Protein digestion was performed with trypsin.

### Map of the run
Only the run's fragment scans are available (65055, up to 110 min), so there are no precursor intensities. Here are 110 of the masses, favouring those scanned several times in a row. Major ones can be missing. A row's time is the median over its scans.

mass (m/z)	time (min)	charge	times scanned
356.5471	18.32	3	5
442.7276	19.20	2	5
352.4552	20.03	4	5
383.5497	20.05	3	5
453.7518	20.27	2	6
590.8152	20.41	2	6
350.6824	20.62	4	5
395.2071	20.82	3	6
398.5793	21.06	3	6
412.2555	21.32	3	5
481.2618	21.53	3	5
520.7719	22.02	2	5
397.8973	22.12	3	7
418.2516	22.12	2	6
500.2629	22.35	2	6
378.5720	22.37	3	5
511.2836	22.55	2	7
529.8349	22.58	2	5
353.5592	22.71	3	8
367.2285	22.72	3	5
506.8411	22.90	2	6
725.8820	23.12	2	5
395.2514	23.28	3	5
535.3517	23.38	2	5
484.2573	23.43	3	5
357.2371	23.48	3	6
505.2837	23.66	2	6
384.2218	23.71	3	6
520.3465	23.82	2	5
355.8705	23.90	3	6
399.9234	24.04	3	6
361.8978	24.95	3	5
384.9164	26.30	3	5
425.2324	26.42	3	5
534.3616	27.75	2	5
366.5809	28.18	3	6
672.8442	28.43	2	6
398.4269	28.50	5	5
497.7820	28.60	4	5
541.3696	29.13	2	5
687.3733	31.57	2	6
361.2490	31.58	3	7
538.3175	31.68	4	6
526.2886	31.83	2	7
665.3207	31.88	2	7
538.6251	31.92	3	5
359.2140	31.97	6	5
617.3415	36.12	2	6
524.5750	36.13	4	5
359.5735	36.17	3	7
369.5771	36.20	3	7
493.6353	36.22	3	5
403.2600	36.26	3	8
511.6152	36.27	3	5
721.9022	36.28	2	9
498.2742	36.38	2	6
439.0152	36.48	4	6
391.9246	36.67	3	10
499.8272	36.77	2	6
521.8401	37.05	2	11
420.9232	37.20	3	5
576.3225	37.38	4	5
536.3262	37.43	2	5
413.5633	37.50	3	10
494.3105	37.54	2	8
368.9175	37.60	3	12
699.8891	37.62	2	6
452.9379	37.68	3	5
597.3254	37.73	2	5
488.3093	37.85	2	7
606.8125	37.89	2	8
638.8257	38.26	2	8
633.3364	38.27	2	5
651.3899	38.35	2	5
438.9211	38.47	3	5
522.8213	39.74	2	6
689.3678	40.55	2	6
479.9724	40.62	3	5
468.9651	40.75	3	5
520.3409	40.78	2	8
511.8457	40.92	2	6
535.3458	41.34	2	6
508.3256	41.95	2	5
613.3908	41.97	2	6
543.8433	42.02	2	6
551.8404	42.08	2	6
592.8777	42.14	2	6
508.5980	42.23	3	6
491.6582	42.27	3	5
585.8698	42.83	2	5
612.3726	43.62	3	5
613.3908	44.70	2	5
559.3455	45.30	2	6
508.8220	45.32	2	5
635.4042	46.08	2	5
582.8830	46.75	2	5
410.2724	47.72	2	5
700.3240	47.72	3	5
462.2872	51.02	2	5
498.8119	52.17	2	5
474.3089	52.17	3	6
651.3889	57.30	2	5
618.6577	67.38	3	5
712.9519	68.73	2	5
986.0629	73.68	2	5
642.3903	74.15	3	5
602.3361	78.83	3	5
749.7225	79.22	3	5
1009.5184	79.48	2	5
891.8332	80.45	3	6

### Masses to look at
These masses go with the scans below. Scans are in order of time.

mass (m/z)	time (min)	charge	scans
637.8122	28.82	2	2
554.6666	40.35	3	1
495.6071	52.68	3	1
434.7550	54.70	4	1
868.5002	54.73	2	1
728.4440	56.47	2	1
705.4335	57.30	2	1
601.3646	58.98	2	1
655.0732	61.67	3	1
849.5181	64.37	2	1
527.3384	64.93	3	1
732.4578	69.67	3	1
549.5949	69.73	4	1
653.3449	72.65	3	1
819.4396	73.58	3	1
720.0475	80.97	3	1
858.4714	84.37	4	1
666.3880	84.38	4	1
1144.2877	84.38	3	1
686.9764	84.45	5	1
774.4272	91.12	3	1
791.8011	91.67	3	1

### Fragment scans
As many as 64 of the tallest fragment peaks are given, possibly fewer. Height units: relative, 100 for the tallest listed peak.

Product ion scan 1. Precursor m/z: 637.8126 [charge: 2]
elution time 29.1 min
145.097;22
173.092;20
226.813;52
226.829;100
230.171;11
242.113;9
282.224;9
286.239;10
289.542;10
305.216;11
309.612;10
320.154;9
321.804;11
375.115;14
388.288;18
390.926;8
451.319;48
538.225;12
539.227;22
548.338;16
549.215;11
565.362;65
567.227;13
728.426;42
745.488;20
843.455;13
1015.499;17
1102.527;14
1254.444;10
Top candidate: unknown

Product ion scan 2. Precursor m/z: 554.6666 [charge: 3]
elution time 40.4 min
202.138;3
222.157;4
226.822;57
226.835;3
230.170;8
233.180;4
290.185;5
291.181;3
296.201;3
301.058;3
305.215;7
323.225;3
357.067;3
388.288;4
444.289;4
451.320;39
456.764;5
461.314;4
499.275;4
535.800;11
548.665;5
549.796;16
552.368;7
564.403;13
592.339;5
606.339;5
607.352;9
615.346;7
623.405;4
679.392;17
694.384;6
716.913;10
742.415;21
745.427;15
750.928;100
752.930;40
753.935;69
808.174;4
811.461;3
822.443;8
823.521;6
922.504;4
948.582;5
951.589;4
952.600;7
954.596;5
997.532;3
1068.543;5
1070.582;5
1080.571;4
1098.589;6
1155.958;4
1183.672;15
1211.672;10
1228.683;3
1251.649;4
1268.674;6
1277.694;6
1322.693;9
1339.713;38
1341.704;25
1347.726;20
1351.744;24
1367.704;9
Top candidate: [+304.2071]-RYSQTGTLK[+304.2071] [0.99]
Fragment matches: y1 451.320, b7^2 549.796, y8-H2O 1183.672, y2 564.403, b8 1211.672, b2-NH3 607.352, b4-NH3 822.443, cleaved tag 305.215, y5 823.521, b7 1098.589, b3-NH3 694.384, precursor-H2O^3 548.665, b8^2 606.339, y8-H2O^2 592.339, b7-H2O 1080.571, b6^2 499.275, b1 461.314, y6 951.589, b5-H2O 922.504, b6 997.532

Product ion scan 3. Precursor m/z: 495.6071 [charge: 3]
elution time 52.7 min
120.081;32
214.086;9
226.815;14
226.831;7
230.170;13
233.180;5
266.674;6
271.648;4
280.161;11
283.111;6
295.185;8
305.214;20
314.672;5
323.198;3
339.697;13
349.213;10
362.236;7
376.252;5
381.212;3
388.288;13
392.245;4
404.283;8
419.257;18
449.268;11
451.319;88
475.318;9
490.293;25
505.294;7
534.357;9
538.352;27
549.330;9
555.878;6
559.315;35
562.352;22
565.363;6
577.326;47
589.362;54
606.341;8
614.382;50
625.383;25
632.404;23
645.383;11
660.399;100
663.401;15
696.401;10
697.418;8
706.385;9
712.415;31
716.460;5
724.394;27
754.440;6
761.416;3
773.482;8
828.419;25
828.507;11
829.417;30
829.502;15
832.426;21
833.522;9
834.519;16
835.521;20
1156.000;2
Top candidate: [+304.2071]-NASFM[+15.9949]YK[+304.2071] [0.99]
Fragment matches: y1 451.319, y2 614.382, b3 577.326, b3-H2O 559.315, Imm-F 120.081, b4 724.394, b2 490.293, cleaved tag 305.214, b1 419.257, y3-CH4SO^2 349.213, a4 696.401, b4-H2O 706.385, a3 549.330, y3-CH4SO 697.418, y3 761.416, y3^2 381.212

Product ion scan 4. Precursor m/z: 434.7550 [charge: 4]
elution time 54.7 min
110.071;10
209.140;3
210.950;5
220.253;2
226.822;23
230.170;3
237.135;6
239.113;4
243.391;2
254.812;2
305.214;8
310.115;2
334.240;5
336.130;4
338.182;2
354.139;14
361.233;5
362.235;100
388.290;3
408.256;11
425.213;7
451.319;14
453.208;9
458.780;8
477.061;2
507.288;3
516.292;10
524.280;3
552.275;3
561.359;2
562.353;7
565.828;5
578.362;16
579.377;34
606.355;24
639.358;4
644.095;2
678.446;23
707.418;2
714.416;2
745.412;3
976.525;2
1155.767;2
Top candidate: [+304.2071]-GPFVDTHVQK[+304.2071] [0.99]
Fragment matches: b1 362.235, y2 579.377, b3 606.355, y3 678.446, a3 578.362, y1 451.319, int. DTH 354.139, y4^2 408.256, y6^2 516.292, Imm-H 110.071, int. VDTH 453.208, cleaved tag 305.214, y5^2 458.780, y2-NH3 562.353, int. HV 237.135, y7^2 565.828, a1 334.240, int. TH 239.113, int. DTH-H2O 336.130, y8^2 639.358, y6-H2O^2 507.288, int. HV-CO 209.140, int. THV 338.182

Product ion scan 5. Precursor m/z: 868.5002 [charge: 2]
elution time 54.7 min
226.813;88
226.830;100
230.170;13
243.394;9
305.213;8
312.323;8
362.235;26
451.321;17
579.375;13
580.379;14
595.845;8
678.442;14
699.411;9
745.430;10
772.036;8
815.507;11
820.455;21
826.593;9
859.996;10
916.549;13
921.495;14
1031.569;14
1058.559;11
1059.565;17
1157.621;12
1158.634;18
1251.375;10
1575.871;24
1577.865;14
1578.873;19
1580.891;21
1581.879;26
Same neutral mass as scan 4, in a different charge state and at about the same time. Shared peaks include scan 4's b1, y1, y2 and y3.
Top candidate: [+304.2071]-GPFVDTHVQK[+304.2071] [0.99]
Fragment matches: b1 362.235, b5 820.455, b8 M+1 1158.634, y1 451.321, y6 1031.569, b6 921.495, y3 678.442, y5 916.549, y2 579.375, b8 1157.621, b7 1058.559, y4 815.507, precursor-NH3^2 859.996, cleaved tag 305.213

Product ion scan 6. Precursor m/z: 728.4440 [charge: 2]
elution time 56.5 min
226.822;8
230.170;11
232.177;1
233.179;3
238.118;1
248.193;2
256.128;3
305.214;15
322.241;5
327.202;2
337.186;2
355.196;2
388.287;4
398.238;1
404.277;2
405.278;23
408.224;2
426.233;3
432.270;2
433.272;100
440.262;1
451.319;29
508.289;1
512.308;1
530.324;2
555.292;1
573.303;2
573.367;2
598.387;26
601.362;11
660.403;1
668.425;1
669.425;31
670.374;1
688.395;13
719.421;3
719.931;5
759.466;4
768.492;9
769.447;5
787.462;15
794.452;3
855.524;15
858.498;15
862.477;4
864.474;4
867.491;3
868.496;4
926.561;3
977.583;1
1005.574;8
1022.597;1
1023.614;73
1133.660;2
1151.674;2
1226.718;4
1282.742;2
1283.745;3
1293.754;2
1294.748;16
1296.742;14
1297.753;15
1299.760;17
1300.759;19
Top candidate: [+304.2071]-QPASVAFK[+304.2071] [0.99]
Fragment matches: b1 433.272, y7 1023.614, y3 669.425, y1 451.319, y2 598.387, a1 405.278, b5 787.462, b6 858.498, y5 855.524, cleaved tag 305.214, b4 688.395, b3 601.362, y4 768.492, b7 1005.574, precursor-NH3^2 719.931, b5-H2O 769.447, a5 759.466, int. PASVA 426.233, y6 926.561, int. PAS 256.128, a3 573.367, b2 530.324, int. PASVAF 573.303, int. PASV 355.196, int. PAS-H2O 238.118, y7^2 512.308, a4 660.403

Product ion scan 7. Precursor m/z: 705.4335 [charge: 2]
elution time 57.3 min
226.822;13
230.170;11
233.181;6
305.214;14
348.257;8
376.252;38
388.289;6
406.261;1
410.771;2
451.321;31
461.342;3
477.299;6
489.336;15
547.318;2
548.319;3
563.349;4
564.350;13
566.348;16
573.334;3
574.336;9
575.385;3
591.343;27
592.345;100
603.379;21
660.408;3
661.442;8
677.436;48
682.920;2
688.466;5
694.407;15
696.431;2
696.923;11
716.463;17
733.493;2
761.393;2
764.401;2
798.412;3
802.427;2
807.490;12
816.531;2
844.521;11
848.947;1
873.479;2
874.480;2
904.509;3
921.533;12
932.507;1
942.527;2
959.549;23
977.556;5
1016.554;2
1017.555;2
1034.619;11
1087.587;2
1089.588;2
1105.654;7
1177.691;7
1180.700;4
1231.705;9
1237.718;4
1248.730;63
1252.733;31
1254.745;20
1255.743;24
Top candidate: [+304.2071]-ALNLQDK[+304.2071] [0.99]
Fragment matches: b1 376.252, y1 451.321, b6 959.549, b3 603.379, b4 716.463, y2 566.348, y3 694.407, b2 489.336, cleaved tag 305.214, y5 921.533, y4 807.490, b5 844.521, precursor-NH3^2 696.923, y6 1034.619, a1 348.257, a4 688.466, y5-NH3 904.509, a3 575.385, a2 461.342, a5 816.531, precursor-H2O^2 696.431, b6-NH3 942.527

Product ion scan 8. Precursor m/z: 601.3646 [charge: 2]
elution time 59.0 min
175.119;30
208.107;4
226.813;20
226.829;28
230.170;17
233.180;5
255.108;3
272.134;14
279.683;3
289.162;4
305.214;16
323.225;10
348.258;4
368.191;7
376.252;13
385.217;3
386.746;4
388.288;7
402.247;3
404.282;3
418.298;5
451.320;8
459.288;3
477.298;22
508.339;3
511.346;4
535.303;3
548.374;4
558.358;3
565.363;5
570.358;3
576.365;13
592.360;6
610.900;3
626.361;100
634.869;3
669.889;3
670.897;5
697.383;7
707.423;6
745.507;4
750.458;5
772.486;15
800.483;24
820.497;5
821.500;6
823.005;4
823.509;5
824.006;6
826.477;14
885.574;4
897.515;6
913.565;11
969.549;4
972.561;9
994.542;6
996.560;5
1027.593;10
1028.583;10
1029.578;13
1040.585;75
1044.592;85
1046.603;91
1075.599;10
Top candidate: [+304.2071]-ATVE[-18.0106]LLNR [0.90]
Fragment matches: y5 626.361, y1 175.119, b5 800.483, b2 477.298, cleaved tag 305.214, a5 772.486, y2-NH3 272.134, y7 826.477, b1 376.252, b3 576.365, b6 913.565, y6-H2O 707.423, precursor-H2O^2 592.360, a1 348.258, a3 548.374, y2 289.162, a6 885.574, y3 402.247, b3-H2O 558.358, b2-H2O 459.288, y3-NH3 385.217

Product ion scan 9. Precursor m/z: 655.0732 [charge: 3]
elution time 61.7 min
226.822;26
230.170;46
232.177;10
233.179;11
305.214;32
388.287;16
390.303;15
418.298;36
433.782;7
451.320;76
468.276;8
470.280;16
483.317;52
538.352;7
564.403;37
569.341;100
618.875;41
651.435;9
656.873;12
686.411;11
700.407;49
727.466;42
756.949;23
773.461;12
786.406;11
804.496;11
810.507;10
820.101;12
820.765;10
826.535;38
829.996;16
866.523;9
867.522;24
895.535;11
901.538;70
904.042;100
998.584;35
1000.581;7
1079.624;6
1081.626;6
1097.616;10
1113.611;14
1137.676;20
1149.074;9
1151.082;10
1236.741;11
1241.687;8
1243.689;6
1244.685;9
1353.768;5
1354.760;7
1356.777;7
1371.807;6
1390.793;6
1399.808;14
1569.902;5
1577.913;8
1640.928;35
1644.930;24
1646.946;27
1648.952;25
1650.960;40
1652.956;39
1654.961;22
Top candidate: [+304.2071]-IK[+304.2071]DGDVYIK[+304.2071] [0.99]
Fragment matches: b5^2 569.341, y1 451.320, b3^2 483.317, b7^2 700.407, y3 727.466, b6^2 618.875, y4 826.535, y2 564.403, b1 418.298, y6 998.584, cleaved tag 305.214, b8^2 756.949, b5 1137.676, a1 390.303, y7 1113.611, b7 1399.808, y8^2 773.461, b6 1236.741, a7 1371.807

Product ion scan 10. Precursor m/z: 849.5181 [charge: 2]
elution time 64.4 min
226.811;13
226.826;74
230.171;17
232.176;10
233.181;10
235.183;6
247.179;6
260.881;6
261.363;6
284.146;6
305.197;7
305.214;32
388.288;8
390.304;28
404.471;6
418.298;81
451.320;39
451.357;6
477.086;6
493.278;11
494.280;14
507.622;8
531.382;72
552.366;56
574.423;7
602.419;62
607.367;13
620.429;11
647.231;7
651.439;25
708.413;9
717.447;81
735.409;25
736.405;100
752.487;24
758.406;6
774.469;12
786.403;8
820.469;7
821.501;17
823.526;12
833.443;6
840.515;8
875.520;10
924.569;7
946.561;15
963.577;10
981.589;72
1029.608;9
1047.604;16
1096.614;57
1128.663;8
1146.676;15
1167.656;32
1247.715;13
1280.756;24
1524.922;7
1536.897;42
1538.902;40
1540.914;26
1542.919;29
Top candidate: [+304.2071]-LLAN[+0.9840]GTATVTK[+304.2071] [0.99]
Fragment matches: b1 418.298, b4 717.447, b2 531.382, y7 981.589, b3 602.419, y8 1096.614, y2 552.366, y1 451.320, cleaved tag 305.214, y9 1167.656, a1 390.304, y3 651.439, y10 1280.756, y4 752.487, b8 1047.604, b7 946.561, b9 1146.676, b10 1247.715, b5 774.469, y5 823.526, b6 875.520, y7-H2O 963.577, b8-H2O 1029.608, b9-H2O 1128.663, precursor-H2O^2 840.515, y6 924.569, a3 574.423

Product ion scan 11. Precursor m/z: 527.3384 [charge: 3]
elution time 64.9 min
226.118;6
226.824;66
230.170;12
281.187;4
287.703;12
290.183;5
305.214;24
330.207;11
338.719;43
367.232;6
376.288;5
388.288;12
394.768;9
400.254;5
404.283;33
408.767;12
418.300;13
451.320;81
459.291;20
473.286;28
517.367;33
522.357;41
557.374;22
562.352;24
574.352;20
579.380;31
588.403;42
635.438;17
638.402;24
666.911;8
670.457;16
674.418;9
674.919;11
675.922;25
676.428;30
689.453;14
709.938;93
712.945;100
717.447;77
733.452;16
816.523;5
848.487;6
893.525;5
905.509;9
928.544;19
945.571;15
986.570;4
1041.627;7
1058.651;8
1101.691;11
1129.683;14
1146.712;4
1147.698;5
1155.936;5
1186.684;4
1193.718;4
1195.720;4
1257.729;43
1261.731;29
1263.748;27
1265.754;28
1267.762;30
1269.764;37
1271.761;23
Top candidate: [+304.2071]-LRIEELAK[+304.2071] [0.99]
Fragment matches: y1 451.320, y2 522.357, b5^2 473.286, cleaved tag 305.214, b2-NH3 557.374, b5-NH3 928.544, y3 635.438, b3-NH3 670.457, b5 945.571, b7 1129.683, b1 418.300, b2^2 287.703, b4^2 408.767, a7 1101.691, b6 1058.651, b6-NH3 1041.627, b4-NH3^2 400.254, b4 816.523, y5 893.525
Apparently also in the isolation window: [+304.2071]-VLAEMGPQK[+304.2071]/3 at m/z 527.65, with b2 517.367, y2 579.380, b3 588.403, y3 676.428, b4 717.447, y4 733.452, b5 848.487, b6 905.509

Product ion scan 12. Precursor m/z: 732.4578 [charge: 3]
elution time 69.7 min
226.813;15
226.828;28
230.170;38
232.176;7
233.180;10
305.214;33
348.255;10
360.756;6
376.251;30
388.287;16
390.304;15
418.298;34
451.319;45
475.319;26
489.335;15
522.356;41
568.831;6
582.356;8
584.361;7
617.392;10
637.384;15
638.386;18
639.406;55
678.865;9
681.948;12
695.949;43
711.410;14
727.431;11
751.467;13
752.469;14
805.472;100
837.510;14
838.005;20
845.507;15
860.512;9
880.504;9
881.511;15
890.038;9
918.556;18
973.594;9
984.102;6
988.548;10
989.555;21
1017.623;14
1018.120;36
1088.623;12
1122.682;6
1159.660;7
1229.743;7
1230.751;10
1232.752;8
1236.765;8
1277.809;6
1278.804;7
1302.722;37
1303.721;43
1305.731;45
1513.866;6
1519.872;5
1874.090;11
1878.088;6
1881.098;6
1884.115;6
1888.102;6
Top candidate: [+304.2071]-IAQDLK[+304.2071]LPADAK[+304.2071] [0.99]
Fragment matches: y5 805.472, b6^2 639.406, y1 451.319, b7^2 695.949, y2 522.356, b1 418.298, cleaved tag 305.214, b10^2 M+1 838.005, y6 918.556, y3 637.384, a1 390.304, b2 489.335, b5 845.507, b10^2 837.510, b3 617.392, b6 M+1 1278.804, b6 1277.809

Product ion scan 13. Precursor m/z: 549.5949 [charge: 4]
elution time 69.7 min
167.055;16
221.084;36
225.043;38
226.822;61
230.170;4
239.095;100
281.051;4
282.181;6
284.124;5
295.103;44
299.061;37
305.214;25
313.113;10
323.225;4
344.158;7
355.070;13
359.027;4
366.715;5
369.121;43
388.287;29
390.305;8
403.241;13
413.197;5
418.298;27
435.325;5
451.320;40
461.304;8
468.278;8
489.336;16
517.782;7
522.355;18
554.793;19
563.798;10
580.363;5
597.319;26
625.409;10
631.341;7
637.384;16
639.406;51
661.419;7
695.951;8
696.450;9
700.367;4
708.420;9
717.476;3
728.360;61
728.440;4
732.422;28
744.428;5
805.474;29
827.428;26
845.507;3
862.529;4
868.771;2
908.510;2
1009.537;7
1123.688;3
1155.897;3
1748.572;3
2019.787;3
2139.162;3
Same neutral mass as scan 12, in a different charge state and at about the same time. The peaks in common include that scan's b2, b5, b6^2, b7^2, y1, y2, y3 and y5.
Top candidate: [+304.2071]-IAQDLK[+304.2071]LPADAK[+304.2071] [0.99]
Fragment matches: b6^2 639.406, y1 451.320, y5 805.474, b4 732.422, b1 418.298, cleaved tag 305.214, y2 522.355, y3 637.384, b2 489.336, y5^2 403.241, y4 708.420, b7^2 M+1 696.450, b7^2 695.951, a1 390.305, int. DLK[+304.2071] 661.419, int. LPA 282.181, int. PAD 284.124, b5 845.507

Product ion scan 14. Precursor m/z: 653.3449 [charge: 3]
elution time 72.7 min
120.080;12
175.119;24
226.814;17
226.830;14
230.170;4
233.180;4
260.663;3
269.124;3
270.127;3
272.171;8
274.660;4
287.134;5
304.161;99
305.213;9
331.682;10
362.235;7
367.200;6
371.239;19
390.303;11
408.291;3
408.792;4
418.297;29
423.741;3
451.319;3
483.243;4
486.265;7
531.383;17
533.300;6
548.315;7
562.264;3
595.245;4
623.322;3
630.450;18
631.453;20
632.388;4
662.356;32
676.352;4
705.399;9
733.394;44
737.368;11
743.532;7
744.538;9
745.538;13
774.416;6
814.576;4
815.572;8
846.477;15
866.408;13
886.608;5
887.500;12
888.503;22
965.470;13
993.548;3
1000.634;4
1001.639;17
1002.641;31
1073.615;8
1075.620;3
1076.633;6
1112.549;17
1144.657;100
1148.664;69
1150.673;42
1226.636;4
Top candidate: [+304.2071]-GWNALFVENHDVPR [0.99]
Fragment matches: b4 733.394, b3 662.356, y1 175.119, y3 371.239, y9 1112.549, b5 846.477, y7 866.408, y8 965.470, Imm-F 120.080, y6 737.368, cleaved tag 305.213, a4 705.399, y2 272.171, b2 548.315, y4 486.265, b1 362.235, y8^2 483.243, y5 623.322, b6 993.548
Apparently also in the isolation window: [+304.2071]-ILVIAADER/2 at m/z 652.40, with y2 304.161, b2 531.383, b3 630.450, b4 743.532, b5 814.576, b7 1000.634

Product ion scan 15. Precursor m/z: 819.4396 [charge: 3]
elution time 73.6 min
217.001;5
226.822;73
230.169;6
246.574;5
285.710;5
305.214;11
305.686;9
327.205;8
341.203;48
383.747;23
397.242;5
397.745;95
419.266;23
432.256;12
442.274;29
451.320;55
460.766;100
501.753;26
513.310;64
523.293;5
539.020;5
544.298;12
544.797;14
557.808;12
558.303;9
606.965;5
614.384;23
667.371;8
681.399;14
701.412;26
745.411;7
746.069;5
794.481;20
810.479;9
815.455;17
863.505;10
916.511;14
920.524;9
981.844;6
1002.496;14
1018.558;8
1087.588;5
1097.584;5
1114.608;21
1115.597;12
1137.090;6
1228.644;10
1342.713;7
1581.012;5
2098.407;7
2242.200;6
Top candidate: [+304.2071]-HAPALC[+47.9847]GIINPTTNSYK[+304.2071] [0.90]
Fragment matches: b5^2 397.745, b2 513.310, y1 451.320, b4^2 341.203, b1 442.274, b7^2 501.753, y3 701.412, y2 614.384, y7 1114.608, b5 794.481, y4 815.455, b4 681.399, b7 1002.496, y5 916.511, b8 1115.597, y7^2 557.808, cleaved tag 305.214, b3^2 305.686, b8^2 558.303, b10 1342.713, a8 1087.588, b8-H2O 1097.584

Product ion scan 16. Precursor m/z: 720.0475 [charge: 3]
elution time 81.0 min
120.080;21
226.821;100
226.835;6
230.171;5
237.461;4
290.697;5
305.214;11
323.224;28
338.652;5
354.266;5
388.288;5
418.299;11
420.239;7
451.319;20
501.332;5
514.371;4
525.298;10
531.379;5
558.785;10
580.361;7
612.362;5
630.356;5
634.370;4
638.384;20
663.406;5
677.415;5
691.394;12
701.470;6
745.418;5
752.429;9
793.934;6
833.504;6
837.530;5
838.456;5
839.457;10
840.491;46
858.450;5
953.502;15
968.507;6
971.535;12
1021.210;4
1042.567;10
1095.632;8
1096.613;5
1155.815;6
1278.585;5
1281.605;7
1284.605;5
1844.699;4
Top candidate: [+304.2071]-YGINSNYAMPLINVER [0.99]
Fragment matches: y7 840.491, b3 638.384, b6 953.502, y8 971.535, cleaved tag 305.214, y9 1042.567, b5 839.457, b2 525.298, b4 752.429, y5 630.356

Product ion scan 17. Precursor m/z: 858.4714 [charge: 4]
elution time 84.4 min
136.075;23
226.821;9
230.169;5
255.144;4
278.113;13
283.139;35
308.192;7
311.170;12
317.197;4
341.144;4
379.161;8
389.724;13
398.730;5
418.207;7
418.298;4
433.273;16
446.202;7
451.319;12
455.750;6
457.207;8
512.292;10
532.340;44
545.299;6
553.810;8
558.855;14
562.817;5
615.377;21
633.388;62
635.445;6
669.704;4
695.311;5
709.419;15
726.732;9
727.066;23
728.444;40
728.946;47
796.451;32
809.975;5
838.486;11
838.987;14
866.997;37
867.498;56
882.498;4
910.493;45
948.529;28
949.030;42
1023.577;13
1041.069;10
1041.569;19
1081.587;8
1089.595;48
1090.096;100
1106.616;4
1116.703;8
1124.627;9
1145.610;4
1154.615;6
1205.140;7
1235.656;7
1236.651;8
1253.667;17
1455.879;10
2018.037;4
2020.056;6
Top candidate: [+304.2071]-GAVTYNLTEPGQYGGYPLEPLRDALK[+304.2071] [0.99]
Fragment matches: y17^2 M+1 1090.096, b4 633.388, y13^2 M+1 867.498, y17^2 1089.595, y10^2 M+1 728.946, b6 910.493, b3 532.340, y14^2 M+1 949.030, y10^2 728.444, y13^2 866.997, int. PGQ 283.139, b5 796.451, y14^2 948.529, Imm-Y 136.075, y17^3 M+1 727.066, b4-H2O 615.377, y16^2 M+1 1041.569, b9 1253.667, b2 433.273, y7^2 558.855, y12^2 M+1 838.987, int. YN 278.113, b7 1023.577, y1 451.319, y12^2 838.486, y10 1455.879, y16^2 1041.069, y17^3 726.732, b8 1124.627, y7 1116.703, int. TYN 379.161, b9-NH3 1236.651, b9-H2O 1235.656, int. PGQY 446.202, y3 635.445, y11^2 809.975, b8-H2O 1106.616, y18-NH3^2 1145.610, a6 882.498

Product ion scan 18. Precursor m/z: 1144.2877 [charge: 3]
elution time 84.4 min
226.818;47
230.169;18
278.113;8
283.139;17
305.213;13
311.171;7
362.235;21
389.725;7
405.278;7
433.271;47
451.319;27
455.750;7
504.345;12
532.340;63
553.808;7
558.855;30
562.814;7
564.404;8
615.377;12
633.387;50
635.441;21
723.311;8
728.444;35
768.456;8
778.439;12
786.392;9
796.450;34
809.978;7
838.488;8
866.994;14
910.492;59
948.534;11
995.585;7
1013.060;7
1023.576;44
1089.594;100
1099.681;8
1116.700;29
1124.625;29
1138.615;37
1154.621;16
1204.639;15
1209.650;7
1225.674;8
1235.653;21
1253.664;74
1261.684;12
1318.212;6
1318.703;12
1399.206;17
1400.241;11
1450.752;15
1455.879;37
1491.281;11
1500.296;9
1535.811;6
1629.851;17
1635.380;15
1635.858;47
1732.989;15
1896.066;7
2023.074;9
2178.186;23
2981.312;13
Same neutral mass as scan 17, in a different charge state and at about the same time. The peaks in common include scan 17's y7^2, y10, y10^2, y11^2, y12^2, y13^2, y14^2 and y17^2.
Top candidate: [+304.2071]-GAVTYNLTEPGQYGGYPLEPLRDALK[+304.2071] [0.99]
Fragment matches: y17^2 1089.594, b9 1253.664, b3 532.340, b6 910.492, b4 633.387, b2 433.271, b7 1023.576, y10 1455.879, precursor-NH3^3 1138.615, y10^2 728.444, b5 796.450, y7^2 558.855, b8 1124.625, y7 1116.700, y1 451.319, y17 2178.186, b1 362.235, y3 635.441, b9-H2O 1235.653, int. PGQ 283.139, y13 1732.989, y19^2 1204.639, y13^2 866.994, cleaved tag 305.213, a3 504.345, b5-H2O 778.439, y21^2 M+1 1318.703, b4-H2O 615.377, y14^2 948.534, y24-NH3^2 1491.281, y12^2 838.488, y2 564.404, y7-NH3 1099.681, int. YN 278.113, a5 768.456, a9 1225.674, y14 1896.066, a7 995.585, a2 405.278, y11^2 809.978, y21^2 1318.212, b12 1535.811

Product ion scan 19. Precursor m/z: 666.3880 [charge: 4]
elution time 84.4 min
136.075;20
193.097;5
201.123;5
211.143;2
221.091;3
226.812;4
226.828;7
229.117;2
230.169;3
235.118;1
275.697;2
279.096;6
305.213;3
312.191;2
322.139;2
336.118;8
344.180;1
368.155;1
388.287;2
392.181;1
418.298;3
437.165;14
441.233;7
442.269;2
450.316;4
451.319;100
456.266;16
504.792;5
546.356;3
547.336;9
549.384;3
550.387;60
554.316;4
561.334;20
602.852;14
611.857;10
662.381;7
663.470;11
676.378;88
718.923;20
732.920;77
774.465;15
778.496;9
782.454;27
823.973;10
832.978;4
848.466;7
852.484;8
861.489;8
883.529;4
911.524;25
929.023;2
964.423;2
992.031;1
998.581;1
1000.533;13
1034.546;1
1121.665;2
Top candidate: [+304.2071]-LQVEHPITEIVTGYDLVK[+304.2071] [0.99]
Fragment matches: y1 451.319, b9^2 676.378, b10^2 732.920, y2 550.387, b11^2 782.454, b5 911.524, b7^2 561.334, Imm-Y 136.075, b5^2 456.266, b4 774.465, int. TGYD 437.165, b8-H2O^2 602.852, b15^2 1000.533, y3 663.470, b8^2 611.857, b12-H2O^2 823.973, y4 778.496, b13^2 861.489, int. GYD 336.118, b13-H2O^2 852.484, int. PITE 441.233, int. YD 279.096, int. GY-CO 193.097, b6^2 504.792, int. VT 201.123, b12^2 832.978, a5 883.529, int. PITEI 554.316, int. GY 221.091, cleaved tag 305.213, b1 418.298, b2 546.356, int. TGY 322.139, int. VE 229.117, b7 1121.665, int. PIT 312.191, y2^2 275.697, int. PI 211.143, int. ITE 344.180, int. YDL 392.181, y6 998.581, int. HP 235.118

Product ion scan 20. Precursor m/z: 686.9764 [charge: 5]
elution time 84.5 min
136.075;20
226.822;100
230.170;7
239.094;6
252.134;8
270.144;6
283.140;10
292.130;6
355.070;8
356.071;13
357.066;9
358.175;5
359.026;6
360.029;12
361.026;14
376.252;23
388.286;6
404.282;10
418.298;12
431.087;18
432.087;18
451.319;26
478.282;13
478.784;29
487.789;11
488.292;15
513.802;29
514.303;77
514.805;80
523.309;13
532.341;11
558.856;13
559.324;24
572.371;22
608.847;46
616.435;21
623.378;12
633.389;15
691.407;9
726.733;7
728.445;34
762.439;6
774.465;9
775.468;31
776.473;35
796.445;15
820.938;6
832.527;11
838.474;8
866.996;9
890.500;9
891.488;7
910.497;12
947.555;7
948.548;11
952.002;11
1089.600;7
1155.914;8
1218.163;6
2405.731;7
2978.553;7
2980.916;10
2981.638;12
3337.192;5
Same neutral mass as scan 18, at another charge and at about the same time. Recurring here: scan 18's b5, b6, y1, y7^2, y10^2, y12^2, y13^2 and y17^2.
Top candidate: [+304.2071]-GAVTYNLTEPGQYGGYPLEPLRDALK[+304.2071] [0.90]
Fragment matches: y10^2 728.445, y1 451.319, y12^3 559.324, Imm-Y 136.075, b5 796.445, b4 633.389, y7^2 558.856, y8^2 623.378, b6 910.497, b3 532.341, int. PGQ 283.140, y13^2 866.996, y12^2 838.474, y17^2 1089.600, y17^3 726.733

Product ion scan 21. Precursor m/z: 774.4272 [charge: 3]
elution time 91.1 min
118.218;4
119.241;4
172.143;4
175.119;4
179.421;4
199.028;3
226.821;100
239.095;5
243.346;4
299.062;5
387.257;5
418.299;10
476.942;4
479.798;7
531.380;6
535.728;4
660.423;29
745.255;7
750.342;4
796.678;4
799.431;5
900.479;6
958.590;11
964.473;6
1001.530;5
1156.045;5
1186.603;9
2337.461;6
Top candidate: [+304.2071]-LLELQGIANTTLEM[+15.9949]VAER [0.90]
Fragment matches: b3 660.423, b6 958.590, b1 418.299, y11-CH4SO 1186.603, y8-CH4SO 900.479, b2 531.380, y8 964.473, y9-CH4SO 1001.530, y7-CH4SO 799.431, y6 750.342, y1 175.119

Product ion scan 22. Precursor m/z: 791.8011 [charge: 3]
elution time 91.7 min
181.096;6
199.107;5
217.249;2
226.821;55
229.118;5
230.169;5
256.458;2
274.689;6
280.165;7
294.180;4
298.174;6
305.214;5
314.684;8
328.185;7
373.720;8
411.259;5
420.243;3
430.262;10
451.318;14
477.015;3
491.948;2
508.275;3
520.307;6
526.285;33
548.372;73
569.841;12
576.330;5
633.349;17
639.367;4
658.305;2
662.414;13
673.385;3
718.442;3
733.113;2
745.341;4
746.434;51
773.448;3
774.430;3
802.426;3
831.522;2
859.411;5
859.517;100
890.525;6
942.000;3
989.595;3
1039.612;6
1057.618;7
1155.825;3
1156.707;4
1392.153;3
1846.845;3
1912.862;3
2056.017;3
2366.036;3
Top candidate: [+304.2071]-DGVGLLPTVLDVVENPK[+304.2071] [0.99]
Fragment matches: b6 859.517, y2 548.372, b5 746.434, int. PTVLD 526.285, b4 633.349, y1 451.318, y3 662.414, int. PTV-H2O 280.165, b8 1057.618, int. VLD 328.185, int. PT-H2O 181.096, int. PTV 298.174, b8-H2O 1039.612, y5 890.525, y2^2 274.689, b3 576.330, int. PT 199.107, cleaved tag 305.214, int. LPTV 411.259, int. LD 229.118, y4-H2O 773.448, y4-NH3 774.430, a5 718.442, y6 989.595, b1 420.243, a6 831.522

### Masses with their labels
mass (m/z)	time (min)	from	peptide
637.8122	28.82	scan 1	unknown
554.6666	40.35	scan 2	[+304.2071]-RYSQTGTLK[+304.2071]
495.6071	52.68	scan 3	[+304.2071]-NASFM[+15.9949]YK[+304.2071]
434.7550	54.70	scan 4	[+304.2071]-GPFVDTHVQK[+304.2071]
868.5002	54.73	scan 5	[+304.2071]-GPFVDTHVQK[+304.2071]
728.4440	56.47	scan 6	[+304.2071]-QPASVAFK[+304.2071]
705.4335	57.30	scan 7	[+304.2071]-ALNLQDK[+304.2071]
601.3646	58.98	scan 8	[+304.2071]-ATVE[-18.0106]LLNR
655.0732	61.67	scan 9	[+304.2071]-IK[+304.2071]DGDVYIK[+304.2071]
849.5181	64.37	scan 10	[+304.2071]-LLAN[+0.9840]GTATVTK[+304.2071]
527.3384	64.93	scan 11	[+304.2071]-LRIEELAK[+304.2071]
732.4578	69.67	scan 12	[+304.2071]-IAQDLK[+304.2071]LPADAK[+304.2071]
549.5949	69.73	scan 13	[+304.2071]-IAQDLK[+304.2071]LPADAK[+304.2071]
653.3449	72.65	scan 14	[+304.2071]-GWNALFVENHDVPR
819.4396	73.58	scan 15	[+304.2071]-HAPALC[+47.9847]GIINPTTNSYK[+304.2071]
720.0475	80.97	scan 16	[+304.2071]-YGINSNYAMPLINVER
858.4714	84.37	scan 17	[+304.2071]-GAVTYNLTEPGQYGGYPLEPLRDALK[+304.2071]
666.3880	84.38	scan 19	[+304.2071]-LQVEHPITEIVTGYDLVK[+304.2071]
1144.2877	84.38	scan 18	[+304.2071]-GAVTYNLTEPGQYGGYPLEPLRDALK[+304.2071]
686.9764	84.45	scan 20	[+304.2071]-GAVTYNLTEPGQYGGYPLEPLRDALK[+304.2071]
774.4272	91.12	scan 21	[+304.2071]-LLELQGIANTTLEM[+15.9949]VAER
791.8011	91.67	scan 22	[+304.2071]-DGVGLLPTVLDVVENPK[+304.2071]